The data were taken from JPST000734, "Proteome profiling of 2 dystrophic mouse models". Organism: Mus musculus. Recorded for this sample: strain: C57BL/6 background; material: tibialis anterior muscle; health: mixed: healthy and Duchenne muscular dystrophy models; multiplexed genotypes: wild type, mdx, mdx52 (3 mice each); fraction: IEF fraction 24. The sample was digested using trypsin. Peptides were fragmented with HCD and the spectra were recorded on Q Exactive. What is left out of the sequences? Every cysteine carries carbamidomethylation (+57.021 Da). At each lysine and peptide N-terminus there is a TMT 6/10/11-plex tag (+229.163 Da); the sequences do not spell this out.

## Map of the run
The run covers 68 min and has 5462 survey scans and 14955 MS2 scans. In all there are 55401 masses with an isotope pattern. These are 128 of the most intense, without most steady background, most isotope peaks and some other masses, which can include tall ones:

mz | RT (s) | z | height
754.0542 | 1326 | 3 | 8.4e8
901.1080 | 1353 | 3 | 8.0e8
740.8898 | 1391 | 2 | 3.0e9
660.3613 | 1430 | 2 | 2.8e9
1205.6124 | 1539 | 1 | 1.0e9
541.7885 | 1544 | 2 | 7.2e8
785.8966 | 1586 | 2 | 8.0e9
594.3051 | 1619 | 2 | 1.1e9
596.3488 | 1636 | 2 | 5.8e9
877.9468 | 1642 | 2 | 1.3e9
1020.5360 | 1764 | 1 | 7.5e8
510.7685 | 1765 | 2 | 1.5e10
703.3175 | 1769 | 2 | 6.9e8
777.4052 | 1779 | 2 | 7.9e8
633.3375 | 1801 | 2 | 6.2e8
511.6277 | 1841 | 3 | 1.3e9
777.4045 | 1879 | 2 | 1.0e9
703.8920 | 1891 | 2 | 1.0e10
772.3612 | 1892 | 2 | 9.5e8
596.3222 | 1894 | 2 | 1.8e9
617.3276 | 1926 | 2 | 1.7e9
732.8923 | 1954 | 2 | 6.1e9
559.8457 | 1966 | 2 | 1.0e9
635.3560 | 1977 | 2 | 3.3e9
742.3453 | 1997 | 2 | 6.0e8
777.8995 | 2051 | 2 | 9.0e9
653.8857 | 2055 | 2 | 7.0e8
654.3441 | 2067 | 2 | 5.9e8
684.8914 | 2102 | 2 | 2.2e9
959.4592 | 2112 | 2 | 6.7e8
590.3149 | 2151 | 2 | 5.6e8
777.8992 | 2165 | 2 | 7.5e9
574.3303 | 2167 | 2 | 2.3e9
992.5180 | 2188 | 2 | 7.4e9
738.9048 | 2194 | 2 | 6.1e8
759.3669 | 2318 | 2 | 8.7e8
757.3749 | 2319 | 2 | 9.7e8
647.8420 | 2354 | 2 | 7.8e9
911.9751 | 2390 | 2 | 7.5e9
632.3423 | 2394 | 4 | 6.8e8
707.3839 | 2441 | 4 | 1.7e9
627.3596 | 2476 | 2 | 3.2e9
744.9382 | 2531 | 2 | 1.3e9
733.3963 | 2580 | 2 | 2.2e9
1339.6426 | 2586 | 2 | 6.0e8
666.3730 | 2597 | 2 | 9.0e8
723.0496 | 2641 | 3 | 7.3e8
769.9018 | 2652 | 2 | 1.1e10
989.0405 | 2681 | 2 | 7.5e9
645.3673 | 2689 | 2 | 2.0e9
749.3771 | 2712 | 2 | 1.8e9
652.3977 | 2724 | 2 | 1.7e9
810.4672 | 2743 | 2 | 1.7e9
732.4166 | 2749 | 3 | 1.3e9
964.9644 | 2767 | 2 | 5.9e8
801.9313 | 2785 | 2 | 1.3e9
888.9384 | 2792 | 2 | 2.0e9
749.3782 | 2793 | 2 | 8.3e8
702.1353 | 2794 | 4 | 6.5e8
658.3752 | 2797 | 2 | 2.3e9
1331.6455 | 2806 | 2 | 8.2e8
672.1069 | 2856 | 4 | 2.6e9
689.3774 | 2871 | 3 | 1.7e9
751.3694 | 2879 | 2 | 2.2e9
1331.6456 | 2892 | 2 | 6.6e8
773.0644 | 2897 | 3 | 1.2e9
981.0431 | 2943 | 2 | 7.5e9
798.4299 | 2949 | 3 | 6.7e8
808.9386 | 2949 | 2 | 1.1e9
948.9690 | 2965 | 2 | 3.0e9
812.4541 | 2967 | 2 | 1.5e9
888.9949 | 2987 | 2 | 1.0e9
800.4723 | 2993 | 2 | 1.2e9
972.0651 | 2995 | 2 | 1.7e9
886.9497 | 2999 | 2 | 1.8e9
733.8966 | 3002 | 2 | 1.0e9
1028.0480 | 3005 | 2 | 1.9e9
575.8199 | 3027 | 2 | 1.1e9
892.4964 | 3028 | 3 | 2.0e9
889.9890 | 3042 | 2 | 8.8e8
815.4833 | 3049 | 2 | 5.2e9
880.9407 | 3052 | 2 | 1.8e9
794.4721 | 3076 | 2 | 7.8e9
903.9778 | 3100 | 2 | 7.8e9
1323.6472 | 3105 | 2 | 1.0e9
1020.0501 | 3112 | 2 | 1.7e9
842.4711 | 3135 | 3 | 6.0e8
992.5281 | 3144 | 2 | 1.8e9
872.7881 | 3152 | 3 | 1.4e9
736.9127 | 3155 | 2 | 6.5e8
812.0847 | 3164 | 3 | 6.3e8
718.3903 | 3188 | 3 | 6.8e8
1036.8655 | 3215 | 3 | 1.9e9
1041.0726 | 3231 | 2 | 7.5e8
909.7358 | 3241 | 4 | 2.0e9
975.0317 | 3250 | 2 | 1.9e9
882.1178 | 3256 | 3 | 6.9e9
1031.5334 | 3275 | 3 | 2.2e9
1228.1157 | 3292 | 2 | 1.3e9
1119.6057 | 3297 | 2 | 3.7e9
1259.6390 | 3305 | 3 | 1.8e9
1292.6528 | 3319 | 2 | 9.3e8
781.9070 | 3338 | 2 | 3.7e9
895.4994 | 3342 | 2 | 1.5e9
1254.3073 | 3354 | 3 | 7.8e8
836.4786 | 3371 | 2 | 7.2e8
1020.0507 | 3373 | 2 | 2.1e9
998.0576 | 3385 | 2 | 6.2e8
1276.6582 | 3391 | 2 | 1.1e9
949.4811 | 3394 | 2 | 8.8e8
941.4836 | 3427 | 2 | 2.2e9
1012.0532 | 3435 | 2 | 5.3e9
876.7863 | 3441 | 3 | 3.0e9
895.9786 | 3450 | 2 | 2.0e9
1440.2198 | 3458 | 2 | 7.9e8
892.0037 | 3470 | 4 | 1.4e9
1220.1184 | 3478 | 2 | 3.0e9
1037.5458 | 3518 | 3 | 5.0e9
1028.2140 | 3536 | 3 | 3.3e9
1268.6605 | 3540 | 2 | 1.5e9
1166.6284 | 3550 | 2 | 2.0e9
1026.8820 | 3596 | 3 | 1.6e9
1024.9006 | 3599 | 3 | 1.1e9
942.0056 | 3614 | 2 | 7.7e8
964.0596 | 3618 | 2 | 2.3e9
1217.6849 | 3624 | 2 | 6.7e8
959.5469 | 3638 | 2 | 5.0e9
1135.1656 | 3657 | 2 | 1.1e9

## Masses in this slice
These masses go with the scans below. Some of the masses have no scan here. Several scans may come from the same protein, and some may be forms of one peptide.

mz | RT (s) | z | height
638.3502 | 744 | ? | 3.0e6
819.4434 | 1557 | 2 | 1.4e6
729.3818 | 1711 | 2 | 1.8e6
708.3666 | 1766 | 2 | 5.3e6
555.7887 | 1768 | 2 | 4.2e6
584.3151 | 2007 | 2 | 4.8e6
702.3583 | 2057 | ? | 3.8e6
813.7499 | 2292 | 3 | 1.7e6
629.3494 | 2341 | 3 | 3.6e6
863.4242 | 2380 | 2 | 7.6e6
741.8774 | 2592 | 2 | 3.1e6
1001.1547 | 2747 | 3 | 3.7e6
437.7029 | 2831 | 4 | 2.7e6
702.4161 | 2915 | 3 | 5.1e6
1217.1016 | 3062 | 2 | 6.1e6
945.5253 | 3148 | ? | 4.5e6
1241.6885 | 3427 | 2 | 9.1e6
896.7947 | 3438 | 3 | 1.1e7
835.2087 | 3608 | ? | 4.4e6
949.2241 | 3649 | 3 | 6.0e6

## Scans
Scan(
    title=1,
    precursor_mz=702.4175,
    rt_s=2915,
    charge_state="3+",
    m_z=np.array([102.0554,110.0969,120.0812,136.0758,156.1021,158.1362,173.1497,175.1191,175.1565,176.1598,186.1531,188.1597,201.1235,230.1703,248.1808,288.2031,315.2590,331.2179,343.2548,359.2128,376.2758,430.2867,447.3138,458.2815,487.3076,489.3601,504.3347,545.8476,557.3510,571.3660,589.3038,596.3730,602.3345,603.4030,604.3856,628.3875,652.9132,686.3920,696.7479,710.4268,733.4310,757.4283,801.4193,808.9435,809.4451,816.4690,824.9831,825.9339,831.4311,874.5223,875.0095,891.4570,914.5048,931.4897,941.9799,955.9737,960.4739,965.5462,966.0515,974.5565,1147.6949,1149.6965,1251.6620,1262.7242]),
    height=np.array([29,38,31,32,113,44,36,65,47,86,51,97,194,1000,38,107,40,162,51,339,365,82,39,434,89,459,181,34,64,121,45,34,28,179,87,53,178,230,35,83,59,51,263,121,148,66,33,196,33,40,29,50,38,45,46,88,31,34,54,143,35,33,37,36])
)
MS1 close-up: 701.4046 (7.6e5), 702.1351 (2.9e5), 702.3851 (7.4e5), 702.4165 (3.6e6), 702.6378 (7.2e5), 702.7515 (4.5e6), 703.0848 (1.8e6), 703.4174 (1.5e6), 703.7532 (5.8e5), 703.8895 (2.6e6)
Peptide call: EVLDDLTKEDLK
Assignment confidence: very strong, 99%
Protein: E3 ubiquitin-protein ligase listerin (Ltn1, Q6A009)
Annotated peaks:
- cleaved tag, 230.17
- y2, 489.36
- b2, 458.28
- y1, 376.28
- b1, 359.21
- b5, 801.42
- b4, 686.39
- y7++, 652.91
- a1, 331.22
- b10++ isotope, 809.45
- b10++, 808.94
- b3, 571.37
- int. KE, 487.31
- y3, 604.39
- y8++, 710.43
- a2, 430.29
- y4, 733.43
- b6, 914.50
- y6++, 596.37
- y5++, 545.85
- imm. E, 102.06
- int. KED, 602.33

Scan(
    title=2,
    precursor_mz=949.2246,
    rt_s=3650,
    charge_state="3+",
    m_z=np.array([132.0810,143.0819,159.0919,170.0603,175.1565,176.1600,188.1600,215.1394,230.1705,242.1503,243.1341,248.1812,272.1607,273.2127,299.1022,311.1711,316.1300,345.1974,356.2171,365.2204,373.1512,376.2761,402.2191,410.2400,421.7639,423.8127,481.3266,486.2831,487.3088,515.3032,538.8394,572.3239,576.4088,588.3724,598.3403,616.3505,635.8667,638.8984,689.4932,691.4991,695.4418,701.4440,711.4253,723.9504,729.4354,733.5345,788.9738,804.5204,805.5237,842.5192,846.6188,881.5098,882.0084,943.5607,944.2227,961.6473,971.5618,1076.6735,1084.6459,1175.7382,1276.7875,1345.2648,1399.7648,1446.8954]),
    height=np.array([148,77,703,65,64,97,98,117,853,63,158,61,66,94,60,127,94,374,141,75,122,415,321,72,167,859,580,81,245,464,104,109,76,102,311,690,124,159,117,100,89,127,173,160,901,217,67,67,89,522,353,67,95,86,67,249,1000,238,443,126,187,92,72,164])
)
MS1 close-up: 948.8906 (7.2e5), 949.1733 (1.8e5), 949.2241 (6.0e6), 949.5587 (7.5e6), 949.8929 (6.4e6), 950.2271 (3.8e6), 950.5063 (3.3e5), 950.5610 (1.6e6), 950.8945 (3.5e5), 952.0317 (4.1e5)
Peptide call: N(+0.98)GLTLIELWEGLTVDDIKK
Assignment confidence: very strong, 99%
Protein: Succinyl-CoA:3-ketoacid coenzyme A transferase 1, mitochondrial (Oxct1, Q9D0K2)
Annotated peaks:
- b7, 971.56
- b5, 729.44
- y3++, 423.81
- cleaved tag, 230.17
- imm. W, 159.09
- b4, 616.35
- y4++, 481.33
- b6, 842.52
- b3, 515.30
- b8, 1084.65
- y1, 376.28
- b1, 345.20
- y3, 846.62
- b2, 402.22
- b4-H2O, 598.34
- y4, 961.65
- a3, 487.31
- y5, 1076.67
- y2, 733.53
- y7, 1276.79
- b5-H2O, 711.43
- y9, 1446.90
- y9++, 723.95
- y7++, 638.90
- int. IE, 243.13
- int. LIE, 356.22
- a5, 701.44
- y6, 1175.74
- int. WEG, 373.15
- int. LT, 215.14
- y5++, 538.84
- y6++, 588.37
- y11++ isotope, 882.01
- int. WE, 316.13
- y8++, 695.44
- a7, 943.56
- b10, 1399.76
- y11++, 881.51
- int. GLT, 272.16

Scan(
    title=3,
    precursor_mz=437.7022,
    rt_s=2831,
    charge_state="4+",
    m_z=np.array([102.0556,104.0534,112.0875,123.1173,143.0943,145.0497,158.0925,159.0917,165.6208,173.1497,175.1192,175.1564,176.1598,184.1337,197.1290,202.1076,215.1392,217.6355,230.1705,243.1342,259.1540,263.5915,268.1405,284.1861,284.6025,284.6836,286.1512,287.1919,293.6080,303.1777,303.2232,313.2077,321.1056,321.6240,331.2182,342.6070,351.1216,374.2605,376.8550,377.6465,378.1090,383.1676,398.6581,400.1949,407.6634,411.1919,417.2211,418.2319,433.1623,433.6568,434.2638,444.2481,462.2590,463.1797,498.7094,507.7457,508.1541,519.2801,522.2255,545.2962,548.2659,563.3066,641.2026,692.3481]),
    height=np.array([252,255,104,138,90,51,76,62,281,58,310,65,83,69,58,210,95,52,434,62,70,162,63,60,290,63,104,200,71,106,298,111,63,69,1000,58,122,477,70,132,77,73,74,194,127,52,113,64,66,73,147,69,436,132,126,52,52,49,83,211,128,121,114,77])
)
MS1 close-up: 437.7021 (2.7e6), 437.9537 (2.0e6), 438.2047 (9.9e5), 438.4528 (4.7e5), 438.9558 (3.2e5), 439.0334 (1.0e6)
Peptide call: TMTELEIDMNQR with a calcium ion in place of two protons (+37.947 Da); the site is not settled
Assignment confidence: strong, 90%
Protein: Ubiquitin carboxyl-terminal hydrolase 5 (Usp5, P56399)
Annotated peaks:
- b1, 331.22
- b2, 462.26
- cleaved tag, 230.17
- y1, 175.12
- a1, 303.22
- imm. M, 104.05
- imm. E, 102.06
- b3-H2O, 545.30
- y3-NH3, 400.19
- a2, 434.26
- y7-H2O++, 463.18
- y4, 548.27
- y6++, 407.66
- y5++, 351.12
- b3, 563.31
- y3, 417.22
- y2, 303.18
- imm. R-NH3, 112.09
- y2-NH3, 286.15
- int. EL-CO, 215.14
- b4, 692.35
- y1-NH3, 158.09
- y6-H2O++, 398.66
- b2-H2O, 444.25
- int. EL, 243.13
- y5-NH3++, 342.61

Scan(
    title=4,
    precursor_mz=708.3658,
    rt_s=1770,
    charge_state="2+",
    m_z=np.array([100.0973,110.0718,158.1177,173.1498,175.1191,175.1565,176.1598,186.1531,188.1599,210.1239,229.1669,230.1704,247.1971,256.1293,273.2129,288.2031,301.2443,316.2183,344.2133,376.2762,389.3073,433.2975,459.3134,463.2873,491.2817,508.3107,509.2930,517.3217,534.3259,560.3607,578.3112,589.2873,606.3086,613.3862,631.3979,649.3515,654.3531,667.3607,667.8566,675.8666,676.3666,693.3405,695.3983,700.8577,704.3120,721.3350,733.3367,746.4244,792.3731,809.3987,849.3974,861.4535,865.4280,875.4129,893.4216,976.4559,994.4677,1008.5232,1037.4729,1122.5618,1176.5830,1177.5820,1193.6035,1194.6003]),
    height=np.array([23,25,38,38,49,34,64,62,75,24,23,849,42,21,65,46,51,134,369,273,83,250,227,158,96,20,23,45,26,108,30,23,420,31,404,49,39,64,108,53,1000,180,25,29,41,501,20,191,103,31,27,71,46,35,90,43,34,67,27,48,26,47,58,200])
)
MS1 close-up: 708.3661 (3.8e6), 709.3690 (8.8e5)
Peptide call: NFDDATM(+15.99)K
Assignment confidence: very strong, 99%
Protein: Calponin-2 (Cnn2, Q08093)
Annotated peaks:
- p-CH4SO++, 676.37
- cleaved tag, 230.17
- b4, 721.34
- b3, 606.31
- y4-CH4SO, 631.40
- b1, 344.21
- y1, 376.28
- y2-CH4SO, 459.31
- y5-CH4SO, 746.42
- a4, 693.34
- a2, 463.29
- a1, 316.22
- y3-CH4SO, 560.36
- b5, 792.37
- b2, 491.28
- b6, 893.42
- y6-CH4SO, 861.45
- y7-CH4SO, 1008.52
- a6, 865.43
- b7-CH4SO, 976.46
- b4-NH3, 704.31
- b6-H2O, 875.41
- a3, 578.31
- y4, 695.40
- b3-NH3, 589.29

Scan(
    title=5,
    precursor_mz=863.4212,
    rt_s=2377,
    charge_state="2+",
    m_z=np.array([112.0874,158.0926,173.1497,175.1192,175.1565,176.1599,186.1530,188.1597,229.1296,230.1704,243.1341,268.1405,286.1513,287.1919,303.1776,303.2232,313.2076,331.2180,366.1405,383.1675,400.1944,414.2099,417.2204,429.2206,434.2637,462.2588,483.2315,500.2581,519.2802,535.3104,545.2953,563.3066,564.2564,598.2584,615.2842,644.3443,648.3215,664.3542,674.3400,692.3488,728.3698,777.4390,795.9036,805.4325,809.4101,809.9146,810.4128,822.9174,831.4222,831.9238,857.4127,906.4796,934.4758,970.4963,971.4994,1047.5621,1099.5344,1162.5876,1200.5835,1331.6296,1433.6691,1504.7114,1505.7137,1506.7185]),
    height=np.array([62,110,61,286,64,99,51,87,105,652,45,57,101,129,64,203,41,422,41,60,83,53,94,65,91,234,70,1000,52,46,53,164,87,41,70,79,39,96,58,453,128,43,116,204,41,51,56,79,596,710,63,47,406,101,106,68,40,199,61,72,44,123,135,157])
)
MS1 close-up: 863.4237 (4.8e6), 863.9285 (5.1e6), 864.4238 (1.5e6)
Relative to scan 3, this peptide measures about 21.95 Da lighter. Recurring here: that scan's b1, b2, b3, b4, y1, y2 and y3.
Peptide call: TMTELEIDM(+15.99)NQR
Assignment confidence: very strong, 99%
Protein: Ubiquitin carboxyl-terminal hydrolase 5 (Usp5, P56399)
Annotated peaks:
- y4-CH4SO, 500.26
- p-CH4SO++ isotope, 831.92
- cleaved tag, 230.17
- p-CH4SO++, 831.42
- b4, 692.35
- b1, 331.22
- b6, 934.48
- y1, 175.12
- b2, 462.26
- b5, 805.43
- a1, 303.22
- b8, 1162.59
- b3, 563.31
- y6-CH4SO, 728.37
- y1-NH3, 158.09
- y8-CH4SO isotope, 971.50
- y8-CH4SO, 970.50
- y2-NH3, 286.15
- a4, 664.35
- y3, 417.22
- a2, 434.26
- y4, 564.26
- y3-NH3, 400.19
- y11-CH4SO, 1331.63
- y5-CH4SO, 615.28
- b7, 1047.56
- y2, 303.18
- y7-CH4SO, 857.41
- imm. R-NH3, 112.09
- y10-CH4SO, 1200.58
- b4-H2O, 674.34
- b3-H2O, 545.30
- a6, 906.48
- a3, 535.31
- a5, 777.44
- y9-CH4SO, 1099.53

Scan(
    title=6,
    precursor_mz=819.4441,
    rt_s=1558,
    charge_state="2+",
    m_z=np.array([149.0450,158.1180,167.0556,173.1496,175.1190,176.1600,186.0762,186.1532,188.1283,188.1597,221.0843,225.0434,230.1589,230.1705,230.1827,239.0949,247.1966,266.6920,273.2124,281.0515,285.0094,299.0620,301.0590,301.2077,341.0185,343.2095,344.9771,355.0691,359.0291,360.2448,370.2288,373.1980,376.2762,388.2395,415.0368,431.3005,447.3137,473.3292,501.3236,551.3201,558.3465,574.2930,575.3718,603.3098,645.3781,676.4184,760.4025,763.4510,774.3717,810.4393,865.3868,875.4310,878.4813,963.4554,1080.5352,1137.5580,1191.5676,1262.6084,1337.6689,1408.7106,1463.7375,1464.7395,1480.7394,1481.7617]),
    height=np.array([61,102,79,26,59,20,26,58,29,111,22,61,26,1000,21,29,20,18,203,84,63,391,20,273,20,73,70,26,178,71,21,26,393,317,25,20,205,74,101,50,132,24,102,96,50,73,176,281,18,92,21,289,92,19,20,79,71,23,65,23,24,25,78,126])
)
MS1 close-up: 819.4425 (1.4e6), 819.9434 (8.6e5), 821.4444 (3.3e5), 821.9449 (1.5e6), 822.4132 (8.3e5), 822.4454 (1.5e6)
Peptide call: ASLGSDDSTQAK
Assignment confidence: very strong, 99%
Protein: Adenylate cyclase type 9 (Adcy9, P51830)
Annotated peaks:
- cleaved tag, 230.17
- y1, 376.28
- b2, 388.24
- b7, 875.43
- y5, 763.45
- b1, 301.21
- y2, 447.31
- a1, 273.21
- b6, 760.40
- b4, 558.35
- y3, 575.37
- b3, 501.32
- y6, 878.48
- p-H2O++, 810.44
- y9, 1137.56
- a3, 473.33
- y4, 676.42
- a2, 360.24
- b10, 1191.57
- y11, 1337.67
- b5, 645.38
- b11, 1262.61
- b2-H2O, 370.23
- y8, 1080.54

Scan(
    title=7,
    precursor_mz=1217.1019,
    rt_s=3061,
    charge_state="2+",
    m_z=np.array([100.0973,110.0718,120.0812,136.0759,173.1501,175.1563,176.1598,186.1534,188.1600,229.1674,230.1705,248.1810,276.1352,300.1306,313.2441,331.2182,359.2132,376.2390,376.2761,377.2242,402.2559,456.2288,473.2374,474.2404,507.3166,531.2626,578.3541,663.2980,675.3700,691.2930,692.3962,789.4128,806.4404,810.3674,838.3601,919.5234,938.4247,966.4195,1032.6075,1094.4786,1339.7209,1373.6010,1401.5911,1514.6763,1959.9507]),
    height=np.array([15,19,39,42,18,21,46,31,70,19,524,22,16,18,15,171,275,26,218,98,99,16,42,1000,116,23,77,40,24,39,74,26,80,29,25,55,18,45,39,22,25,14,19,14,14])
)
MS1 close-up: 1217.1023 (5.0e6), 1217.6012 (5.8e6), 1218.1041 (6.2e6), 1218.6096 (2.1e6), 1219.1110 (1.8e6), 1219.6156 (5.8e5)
Peptide call: EN(+0.98)GCFQQSGYLLNNAMK
Assignment confidence: very strong, 99%
Protein: Pregnancy zone protein (Pzp, Q61838)
Annotated peaks:
- b2, 474.24
- cleaved tag, 230.17
- b1, 359.21
- y1, 376.28
- a1, 331.22
- y2, 507.32
- y5, 806.44
- y3, 578.35
- y4, 692.40
- y6, 919.52
- b6, 966.42
- imm. Y, 136.08
- a4, 663.30
- y7, 1032.61
- b4, 691.29
- imm. F, 120.08
- a5, 810.37
- y5-NH3, 789.41
- y10, 1339.72
- b5, 838.36
- y4-NH3, 675.37
- b3, 531.26
- b7, 1094.48
- b10, 1401.59
- int. NNA, 300.13
- a6, 938.42
- b2-H2O, 456.23
- int. FQ, 276.14
- a10, 1373.60
- y15, 1959.95
- b11, 1514.68

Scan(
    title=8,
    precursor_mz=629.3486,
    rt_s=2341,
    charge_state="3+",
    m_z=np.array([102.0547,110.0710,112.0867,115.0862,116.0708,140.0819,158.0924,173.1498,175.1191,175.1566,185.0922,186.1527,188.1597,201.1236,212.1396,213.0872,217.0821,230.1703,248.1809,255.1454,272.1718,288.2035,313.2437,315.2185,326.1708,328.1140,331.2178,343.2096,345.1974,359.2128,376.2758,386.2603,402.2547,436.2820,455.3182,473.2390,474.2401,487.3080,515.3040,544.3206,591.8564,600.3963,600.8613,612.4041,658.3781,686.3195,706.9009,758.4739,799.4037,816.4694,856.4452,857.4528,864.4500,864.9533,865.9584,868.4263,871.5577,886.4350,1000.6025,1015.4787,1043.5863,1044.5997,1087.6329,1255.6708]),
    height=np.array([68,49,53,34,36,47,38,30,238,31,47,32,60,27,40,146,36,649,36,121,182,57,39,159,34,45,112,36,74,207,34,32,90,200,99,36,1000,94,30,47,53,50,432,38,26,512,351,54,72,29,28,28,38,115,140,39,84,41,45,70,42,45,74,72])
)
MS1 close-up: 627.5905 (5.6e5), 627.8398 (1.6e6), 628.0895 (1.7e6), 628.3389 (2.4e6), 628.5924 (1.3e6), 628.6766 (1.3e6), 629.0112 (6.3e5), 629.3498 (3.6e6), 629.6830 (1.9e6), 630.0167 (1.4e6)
Peptide call: EDPDLSELEKPR
Assignment confidence: very strong, 99%
Protein: Sister chromatid cohesion protein PDS5 homolog B (Pds5b, Q4VA53)
Annotated peaks:
- b2, 474.24
- cleaved tag, 230.17
- b4, 686.32
- y8++, 600.86
- y10++, 706.90
- y1, 175.12
- b1, 359.21
- y5++, 436.28
- y2, 272.17
- y3++, 315.22
- int. DP, 213.09
- y2-NH3, 255.15
- a1, 331.22
- int. KP, 455.32
- int. EK, 487.31
- y5, 871.56
- y7, 1087.63
- b5, 799.40
- b7, 1015.48
- imm. E, 102.05
- y4, 758.47
- y8-H2O++, 591.86
- imm. R-NH3, 112.09
- int. LEK, 600.40
- y7++, 544.32
- int. DP-CO, 185.09
- y6, 1000.60
- int. DPD, 328.11
- b6, 886.44
- b6-H2O, 868.43
- y1-NH3, 158.09
- y3-NH3, 612.40
- int. SE, 217.08
- int. PDL, 326.17
- int. LS, 201.12
- y9++, 658.38

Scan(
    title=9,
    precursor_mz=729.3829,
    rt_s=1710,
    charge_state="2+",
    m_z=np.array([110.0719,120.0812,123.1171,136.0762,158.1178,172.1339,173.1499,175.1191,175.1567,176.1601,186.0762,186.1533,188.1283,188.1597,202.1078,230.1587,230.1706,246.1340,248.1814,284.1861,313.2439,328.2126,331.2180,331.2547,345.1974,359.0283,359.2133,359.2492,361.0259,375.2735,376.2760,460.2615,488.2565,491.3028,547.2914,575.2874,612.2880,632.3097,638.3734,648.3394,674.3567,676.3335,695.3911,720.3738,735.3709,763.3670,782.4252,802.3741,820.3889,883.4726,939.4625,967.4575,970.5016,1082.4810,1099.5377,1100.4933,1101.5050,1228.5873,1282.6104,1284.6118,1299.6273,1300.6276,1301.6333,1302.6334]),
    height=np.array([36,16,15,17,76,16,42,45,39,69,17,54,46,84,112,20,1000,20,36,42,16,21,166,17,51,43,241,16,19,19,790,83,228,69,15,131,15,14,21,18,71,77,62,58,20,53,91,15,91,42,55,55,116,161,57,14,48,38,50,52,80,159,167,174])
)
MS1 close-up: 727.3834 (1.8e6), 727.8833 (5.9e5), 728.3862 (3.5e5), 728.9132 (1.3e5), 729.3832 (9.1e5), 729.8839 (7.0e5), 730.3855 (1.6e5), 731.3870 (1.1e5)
Peptide call: EESTSGFDK
Assignment confidence: very strong, 99%
Protein: Thyroid hormone receptor-associated protein 3 (Thrap3, Q569Z6)
Annotated peaks:
- cleaved tag, 230.17
- y1, 376.28
- b1, 359.21
- b2, 488.26
- a1, 331.22
- b8, 1082.48
- b3, 575.29
- y7, 970.50
- y5, 782.43
- b6, 820.39
- a2, 460.26
- b4, 676.33
- y2, 491.30
- y4, 695.39
- p-H2O++, 720.37
- y8, 1099.54
- a7, 939.46
- b7, 967.46
- b5, 763.37
- y6, 883.47
- y3, 638.37
- a5, 735.37
- a4, 648.34
- y1-NH3, 359.25
- imm. F, 120.08
- b6-H2O, 802.37
- a3, 547.29

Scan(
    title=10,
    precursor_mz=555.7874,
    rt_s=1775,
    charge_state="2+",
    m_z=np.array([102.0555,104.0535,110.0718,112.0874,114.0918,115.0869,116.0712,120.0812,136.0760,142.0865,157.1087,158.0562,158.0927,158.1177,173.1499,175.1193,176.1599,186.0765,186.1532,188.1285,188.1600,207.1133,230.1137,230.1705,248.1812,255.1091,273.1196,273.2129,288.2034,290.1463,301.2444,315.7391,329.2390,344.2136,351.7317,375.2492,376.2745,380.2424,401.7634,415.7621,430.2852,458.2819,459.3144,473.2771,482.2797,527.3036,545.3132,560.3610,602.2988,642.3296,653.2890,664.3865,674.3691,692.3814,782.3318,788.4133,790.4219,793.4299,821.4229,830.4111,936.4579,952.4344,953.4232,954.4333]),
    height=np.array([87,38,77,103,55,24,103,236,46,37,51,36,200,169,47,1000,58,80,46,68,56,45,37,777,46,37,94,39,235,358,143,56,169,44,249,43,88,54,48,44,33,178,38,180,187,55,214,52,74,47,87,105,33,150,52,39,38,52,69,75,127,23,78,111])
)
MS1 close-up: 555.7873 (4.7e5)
Peptide call: VESFEDR
Assignment confidence: very strong, 99%
Protein: FYVE, RhoGEF and PH domain-containing protein 5 (Fgd5, Q80UZ0)
Annotated peaks:
- y1, 175.12
- cleaved tag, 230.17
- y2, 290.15
- imm. F, 120.08
- b3, 545.31
- y1-NH3, 158.09
- b2, 458.28
- b1, 329.24
- b4, 692.38
- a1, 301.24
- b6, 936.46
- a4, 664.39
- imm. R-NH3, 112.09
- y2-NH3, 273.12
- imm. E, 102.06
- y5, 653.29
- b5, 821.42
- b3-H2O, 527.30
- a5, 793.43
- y6, 782.33
- y1-H2O, 157.11
- b4-H2O, 674.37
- a2, 430.29

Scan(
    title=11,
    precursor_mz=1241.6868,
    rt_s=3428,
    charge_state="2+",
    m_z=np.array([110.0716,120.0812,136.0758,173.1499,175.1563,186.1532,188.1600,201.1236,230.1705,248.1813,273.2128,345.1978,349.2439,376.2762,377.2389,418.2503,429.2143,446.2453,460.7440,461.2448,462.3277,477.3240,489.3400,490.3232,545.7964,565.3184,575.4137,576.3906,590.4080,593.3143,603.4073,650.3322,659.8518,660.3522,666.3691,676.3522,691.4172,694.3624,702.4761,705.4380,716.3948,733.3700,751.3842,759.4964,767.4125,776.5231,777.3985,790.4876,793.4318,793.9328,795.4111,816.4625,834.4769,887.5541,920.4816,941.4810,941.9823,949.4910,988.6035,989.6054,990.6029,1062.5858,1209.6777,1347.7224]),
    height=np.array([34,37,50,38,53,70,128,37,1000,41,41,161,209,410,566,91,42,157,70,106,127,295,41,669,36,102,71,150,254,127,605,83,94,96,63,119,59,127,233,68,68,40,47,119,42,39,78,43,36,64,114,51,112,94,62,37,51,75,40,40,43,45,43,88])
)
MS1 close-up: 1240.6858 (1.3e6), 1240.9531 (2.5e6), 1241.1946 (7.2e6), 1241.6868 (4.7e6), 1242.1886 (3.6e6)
Peptide call: FLLVGQTM(+15.99)PTSLDEDLTK
Assignment confidence: very strong, 99%
Protein: Ubiquitin carboxyl-terminal hydrolase 24 (Usp24, B1AY13)
Annotated peaks:
- cleaved tag, 230.17
- b2, 490.32
- b3, 603.41
- b1, 377.24
- y1, 376.28
- y2, 477.32
- y3, 590.41
- b4, 702.48
- a1, 349.24
- a2, 462.33
- b5, 759.50
- y5, 834.48
- b6, 887.55
- y10, 1347.72
- a3, 575.41
- y4, 705.44
- y5-H2O, 816.46
- y7, 1062.59
- b7 2nd isotope, 990.60
- p-CH4SO++, 1209.68
- b7 isotope, 989.61
- b7, 988.60
- imm. F, 120.08
- int. SL, 201.12

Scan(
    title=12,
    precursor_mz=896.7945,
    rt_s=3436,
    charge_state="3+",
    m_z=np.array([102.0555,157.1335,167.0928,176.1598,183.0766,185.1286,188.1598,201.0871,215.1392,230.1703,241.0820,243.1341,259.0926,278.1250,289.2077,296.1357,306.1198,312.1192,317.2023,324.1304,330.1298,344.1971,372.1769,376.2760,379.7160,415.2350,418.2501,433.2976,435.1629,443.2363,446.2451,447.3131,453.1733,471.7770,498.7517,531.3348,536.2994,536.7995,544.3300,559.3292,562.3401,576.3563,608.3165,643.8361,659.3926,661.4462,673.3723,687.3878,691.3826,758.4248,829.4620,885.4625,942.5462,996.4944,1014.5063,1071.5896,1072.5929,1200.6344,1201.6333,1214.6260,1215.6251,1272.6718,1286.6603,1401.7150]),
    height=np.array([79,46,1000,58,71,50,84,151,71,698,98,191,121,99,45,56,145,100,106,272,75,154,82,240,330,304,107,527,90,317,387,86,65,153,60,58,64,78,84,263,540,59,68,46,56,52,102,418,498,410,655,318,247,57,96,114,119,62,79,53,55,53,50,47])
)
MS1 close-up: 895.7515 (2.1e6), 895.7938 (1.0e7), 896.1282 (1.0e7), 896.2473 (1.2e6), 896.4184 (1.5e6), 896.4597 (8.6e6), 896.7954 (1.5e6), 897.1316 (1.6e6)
Peptide call: SELNRLQ(+0.98)Q(+0.98)EETQLEQSIQAGR
Assignment confidence: weak, 40%
Protein: Epidermal growth factor receptor substrate 15-like 1 (Eps15l1, Q60902), if the peptide is right
Annotated peaks:
- cleaved tag, 230.17
- b5, 829.46
- b2, 446.25
- b5++, 415.24
- b3, 559.33
- b6, 942.55
- b6++, 471.78
- b7 isotope, 1072.59
- b7, 1071.59
- a2, 418.25
- b1, 317.20
- b4, 673.37
- y5, 544.33
- int. LQ(+0.98)Q(+0.98), 372.18
- b8 isotope, 1201.63
- imm. E, 102.06
- b7++ isotope, 536.80
- b7++, 536.30
- b8, 1200.63
- a3, 531.33
- a1, 289.21

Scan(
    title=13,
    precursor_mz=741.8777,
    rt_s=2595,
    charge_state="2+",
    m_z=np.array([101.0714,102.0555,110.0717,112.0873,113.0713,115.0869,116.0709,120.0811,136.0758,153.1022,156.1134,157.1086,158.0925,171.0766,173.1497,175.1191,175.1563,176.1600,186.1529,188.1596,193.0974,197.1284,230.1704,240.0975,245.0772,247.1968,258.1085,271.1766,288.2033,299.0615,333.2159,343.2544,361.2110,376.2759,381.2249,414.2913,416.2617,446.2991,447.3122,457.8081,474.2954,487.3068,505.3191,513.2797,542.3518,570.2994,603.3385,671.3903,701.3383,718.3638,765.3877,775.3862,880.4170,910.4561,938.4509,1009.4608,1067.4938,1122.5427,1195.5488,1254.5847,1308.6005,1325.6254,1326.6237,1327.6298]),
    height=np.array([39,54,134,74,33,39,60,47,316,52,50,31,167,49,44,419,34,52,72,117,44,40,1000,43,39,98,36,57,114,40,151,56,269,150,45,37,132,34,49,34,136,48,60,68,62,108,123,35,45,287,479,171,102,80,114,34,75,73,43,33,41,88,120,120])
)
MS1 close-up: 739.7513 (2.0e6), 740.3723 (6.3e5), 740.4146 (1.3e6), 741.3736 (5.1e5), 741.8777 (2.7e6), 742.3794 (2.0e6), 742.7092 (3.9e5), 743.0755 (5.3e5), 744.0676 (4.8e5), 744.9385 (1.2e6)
Peptide call: MLEDGYEQLR
Assignment confidence: very strong, 99%
Protein: Ubiquitin-protein ligase E3B (Ube3b, Q9ES34)
Annotated peaks:
- cleaved tag, 230.17
- y6, 765.39
- y1, 175.12
- imm. Y, 136.08
- b4, 718.36
- b1, 361.21
- b5, 775.39
- y1-NH3, 158.09
- a1, 333.22
- b2, 474.30
- y3, 416.26
- b3, 603.34
- b6, 938.45
- y2, 288.20
- y7, 880.42
- a6, 910.46
- b7, 1067.49
- imm. R-NH3, 112.09
- y9, 1122.54
- y2-NH3, 271.18
- imm. E, 102.06
- int. EQ-H2O, 240.10
- b8, 1195.55
- int. ED, 245.08
- imm. Q, 101.07
- int. EQ, 258.11
- y8, 1009.46
- a2, 446.30
- y1-H2O, 157.11

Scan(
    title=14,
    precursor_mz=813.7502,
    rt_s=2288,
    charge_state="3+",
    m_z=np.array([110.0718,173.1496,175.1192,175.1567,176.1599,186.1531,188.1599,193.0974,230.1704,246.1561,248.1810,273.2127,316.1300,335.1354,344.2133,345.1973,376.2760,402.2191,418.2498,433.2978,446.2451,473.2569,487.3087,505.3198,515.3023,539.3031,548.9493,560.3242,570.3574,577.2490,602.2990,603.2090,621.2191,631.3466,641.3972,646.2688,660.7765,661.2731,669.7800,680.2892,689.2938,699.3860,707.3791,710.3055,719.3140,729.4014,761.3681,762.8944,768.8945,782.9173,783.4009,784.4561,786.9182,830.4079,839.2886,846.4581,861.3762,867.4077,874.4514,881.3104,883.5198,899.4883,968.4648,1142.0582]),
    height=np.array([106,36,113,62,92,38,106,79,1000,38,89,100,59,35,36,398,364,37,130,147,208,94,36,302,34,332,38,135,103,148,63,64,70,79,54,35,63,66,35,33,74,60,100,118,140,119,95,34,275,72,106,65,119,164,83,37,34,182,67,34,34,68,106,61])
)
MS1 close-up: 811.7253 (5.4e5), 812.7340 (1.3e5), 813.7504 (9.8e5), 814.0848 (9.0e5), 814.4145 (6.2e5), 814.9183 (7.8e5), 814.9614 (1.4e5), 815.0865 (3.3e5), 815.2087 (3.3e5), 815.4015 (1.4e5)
Peptide call: DTPW(+31.99)LPKEDCSDEK
Assignment confidence: strong, 90%
Protein: Protein-arginine deiminase type-2 (Padi2, Q08642)
Annotated peaks:
- cleaved tag, 230.17
- b1, 345.20
- y1, 376.28
- y2, 505.32
- b2, 446.25
- y5, 867.41
- a2, 418.25
- b8++, 729.40
- b9++, 786.92
- y9++, 783.40
- y4, 707.38
- b4, 761.37
- b5, 874.45
- int. PKED, 699.39
- a5, 846.46
- y2-H2O, 487.31
- int. PW(+31.99)LPK, 883.52
- a3, 515.30

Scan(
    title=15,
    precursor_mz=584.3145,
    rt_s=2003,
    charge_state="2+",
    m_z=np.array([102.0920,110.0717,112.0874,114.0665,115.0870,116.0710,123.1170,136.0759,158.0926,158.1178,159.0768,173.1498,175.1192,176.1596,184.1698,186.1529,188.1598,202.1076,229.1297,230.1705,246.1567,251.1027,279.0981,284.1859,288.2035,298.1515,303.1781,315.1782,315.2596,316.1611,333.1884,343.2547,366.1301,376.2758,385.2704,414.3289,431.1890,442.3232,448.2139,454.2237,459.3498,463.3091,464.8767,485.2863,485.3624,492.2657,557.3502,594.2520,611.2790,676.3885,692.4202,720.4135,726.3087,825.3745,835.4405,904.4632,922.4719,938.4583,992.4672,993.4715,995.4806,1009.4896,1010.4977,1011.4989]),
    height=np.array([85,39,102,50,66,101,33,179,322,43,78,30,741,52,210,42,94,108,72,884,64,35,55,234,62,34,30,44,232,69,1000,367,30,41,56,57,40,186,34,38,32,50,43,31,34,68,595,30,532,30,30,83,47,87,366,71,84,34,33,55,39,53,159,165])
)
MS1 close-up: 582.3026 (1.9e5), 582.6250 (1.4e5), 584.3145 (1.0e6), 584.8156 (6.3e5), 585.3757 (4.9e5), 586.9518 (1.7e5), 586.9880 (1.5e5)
Peptide call: LVDYDSAR
Assignment confidence: very strong, 99%
Protein: Myc box-dependent-interacting protein 1 (Bin1, O08539) (or a close relative)
Annotated peaks:
- y3, 333.19
- cleaved tag, 230.17
- y1, 175.12
- b3, 557.35
- y5, 611.28
- b1, 343.25
- b5, 835.44
- y1-NH3, 158.09
- a1, 315.26
- b2, 442.32
- imm. Y, 136.08
- imm. R-NH3, 112.09
- y7, 825.37
- b6, 922.47
- b4, 720.41
- int. SA, 159.08
- y2-NH3, 229.13
- b6-H2O, 904.46
- y3-NH3, 316.16
- y2, 246.16
- a2, 414.33
- int. DY, 279.10
- y6, 726.31
- y3-H2O, 315.18
- y4-NH3, 431.19
- int. DY-CO, 251.10
- y4, 448.21
- int. YDS, 366.13
- a4, 692.42
- y5-NH3, 594.25

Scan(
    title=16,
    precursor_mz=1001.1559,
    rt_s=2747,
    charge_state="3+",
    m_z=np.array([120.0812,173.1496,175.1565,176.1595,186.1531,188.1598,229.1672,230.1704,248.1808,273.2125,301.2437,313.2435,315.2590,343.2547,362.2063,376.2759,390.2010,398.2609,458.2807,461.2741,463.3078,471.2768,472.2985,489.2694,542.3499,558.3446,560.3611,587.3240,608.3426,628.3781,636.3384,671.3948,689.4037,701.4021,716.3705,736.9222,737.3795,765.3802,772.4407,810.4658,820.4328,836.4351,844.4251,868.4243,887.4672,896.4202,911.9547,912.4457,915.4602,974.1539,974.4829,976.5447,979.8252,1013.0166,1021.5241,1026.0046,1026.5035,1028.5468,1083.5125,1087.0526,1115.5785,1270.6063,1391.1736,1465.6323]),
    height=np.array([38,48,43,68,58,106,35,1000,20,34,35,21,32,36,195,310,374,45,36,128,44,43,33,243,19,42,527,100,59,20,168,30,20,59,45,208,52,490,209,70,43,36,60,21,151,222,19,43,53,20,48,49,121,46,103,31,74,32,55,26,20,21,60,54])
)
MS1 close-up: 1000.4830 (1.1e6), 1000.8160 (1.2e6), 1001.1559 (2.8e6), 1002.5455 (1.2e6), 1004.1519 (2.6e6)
Peptide call: CVFEMPNENDKLN(+0.98)DM(+15.99)EPSK
Assignment confidence: moderate, 70%
Next best: CVFEMPNEN(+0.98)DKLNDM(+15.99)EPSK (very weak, 15%); CVFEMPN(+0.98)ENDKLNDM(+15.99)EPSK (very weak, 10%)
Protein: Vesicle-associated membrane protein-associated protein A (Vapa, Q9WV55)
Annotated peaks for the leading candidate:
- cleaved tag, 230.17
- y3, 560.36
- b4, 765.38
- b1, 390.20
- y1, 376.28
- b2, 489.27
- b5, 896.42
- y5-CH4SO, 772.44
- a1, 362.21
- b3, 636.34
- y6-CH4SO, 887.47
- a2, 461.27
- p-CH4SO+++, 979.83
- b13++ isotope, 1026.50
- a3, 608.34
- int. DKLN(+0.98), 701.40
- b14++, 1083.51
- b10, 1465.63
- y2, 463.31
- imm. F, 120.08
- y5, 836.44
- b13++, 1026.00
- y4-H2O, 671.39
- a5, 868.42
- y4, 689.40
- y8-CH4SO, 1115.58
- y3-H2O, 542.35
- b11++, 911.95

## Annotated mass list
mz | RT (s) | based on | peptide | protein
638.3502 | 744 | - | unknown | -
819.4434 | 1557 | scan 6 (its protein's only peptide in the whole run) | ASLGSDDSTQAK | Adcy9 (rests on one peptide)
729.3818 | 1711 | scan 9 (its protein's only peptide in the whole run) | EESTSGFDK | Thrap3 (rests on one peptide)
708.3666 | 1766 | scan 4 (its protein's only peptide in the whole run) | NFDDATM(+15.99)K | Cnn2 (rests on one peptide)
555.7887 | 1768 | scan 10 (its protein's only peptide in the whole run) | VESFEDR | Fgd5 (rests on one peptide)
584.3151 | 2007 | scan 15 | LVDYDSAR | Bin1 (or a close relative)
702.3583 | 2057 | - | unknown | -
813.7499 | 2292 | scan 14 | DTPW(+31.99)LPKEDCSDEK | Padi2
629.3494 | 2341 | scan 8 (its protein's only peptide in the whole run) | EDPDLSELEKPR | Pds5b (rests on one peptide)
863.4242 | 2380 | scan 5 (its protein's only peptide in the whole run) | TMTELEIDM(+15.99)NQR | Usp5 (rests on one peptide)
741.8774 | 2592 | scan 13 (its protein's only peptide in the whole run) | MLEDGYEQLR | Ube3b (rests on one peptide)
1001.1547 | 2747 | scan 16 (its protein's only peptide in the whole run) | CVFEMPNENDKLN(+0.98)DM(+15.99)EPSK (site uncertain) | Vapa (rests on one peptide)
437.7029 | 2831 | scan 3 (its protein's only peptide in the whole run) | TMTELEIDMNQR plus a calcium ion in place of two protons (+37.947 Da), site not determined | Usp5 (rests on one peptide)
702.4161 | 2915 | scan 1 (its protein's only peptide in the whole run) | EVLDDLTKEDLK | Ltn1 (rests on one peptide)
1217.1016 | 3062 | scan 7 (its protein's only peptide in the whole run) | EN(+0.98)GCFQQSGYLLNNAMK | Pzp (rests on one peptide)
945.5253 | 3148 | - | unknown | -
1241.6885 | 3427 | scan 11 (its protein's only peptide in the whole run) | FLLVGQTM(+15.99)PTSLDEDLTK | Usp24 (rests on one peptide)
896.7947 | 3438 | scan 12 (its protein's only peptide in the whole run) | SELNRLQ(+0.98)Q(+0.98)EETQLEQSIQAGR (only a guess) | Eps15l1, if the peptide is right (rests on one peptide)
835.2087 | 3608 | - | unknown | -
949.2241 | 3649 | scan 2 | N(+0.98)GLTLIELWEGLTVDDIKK | Oxct1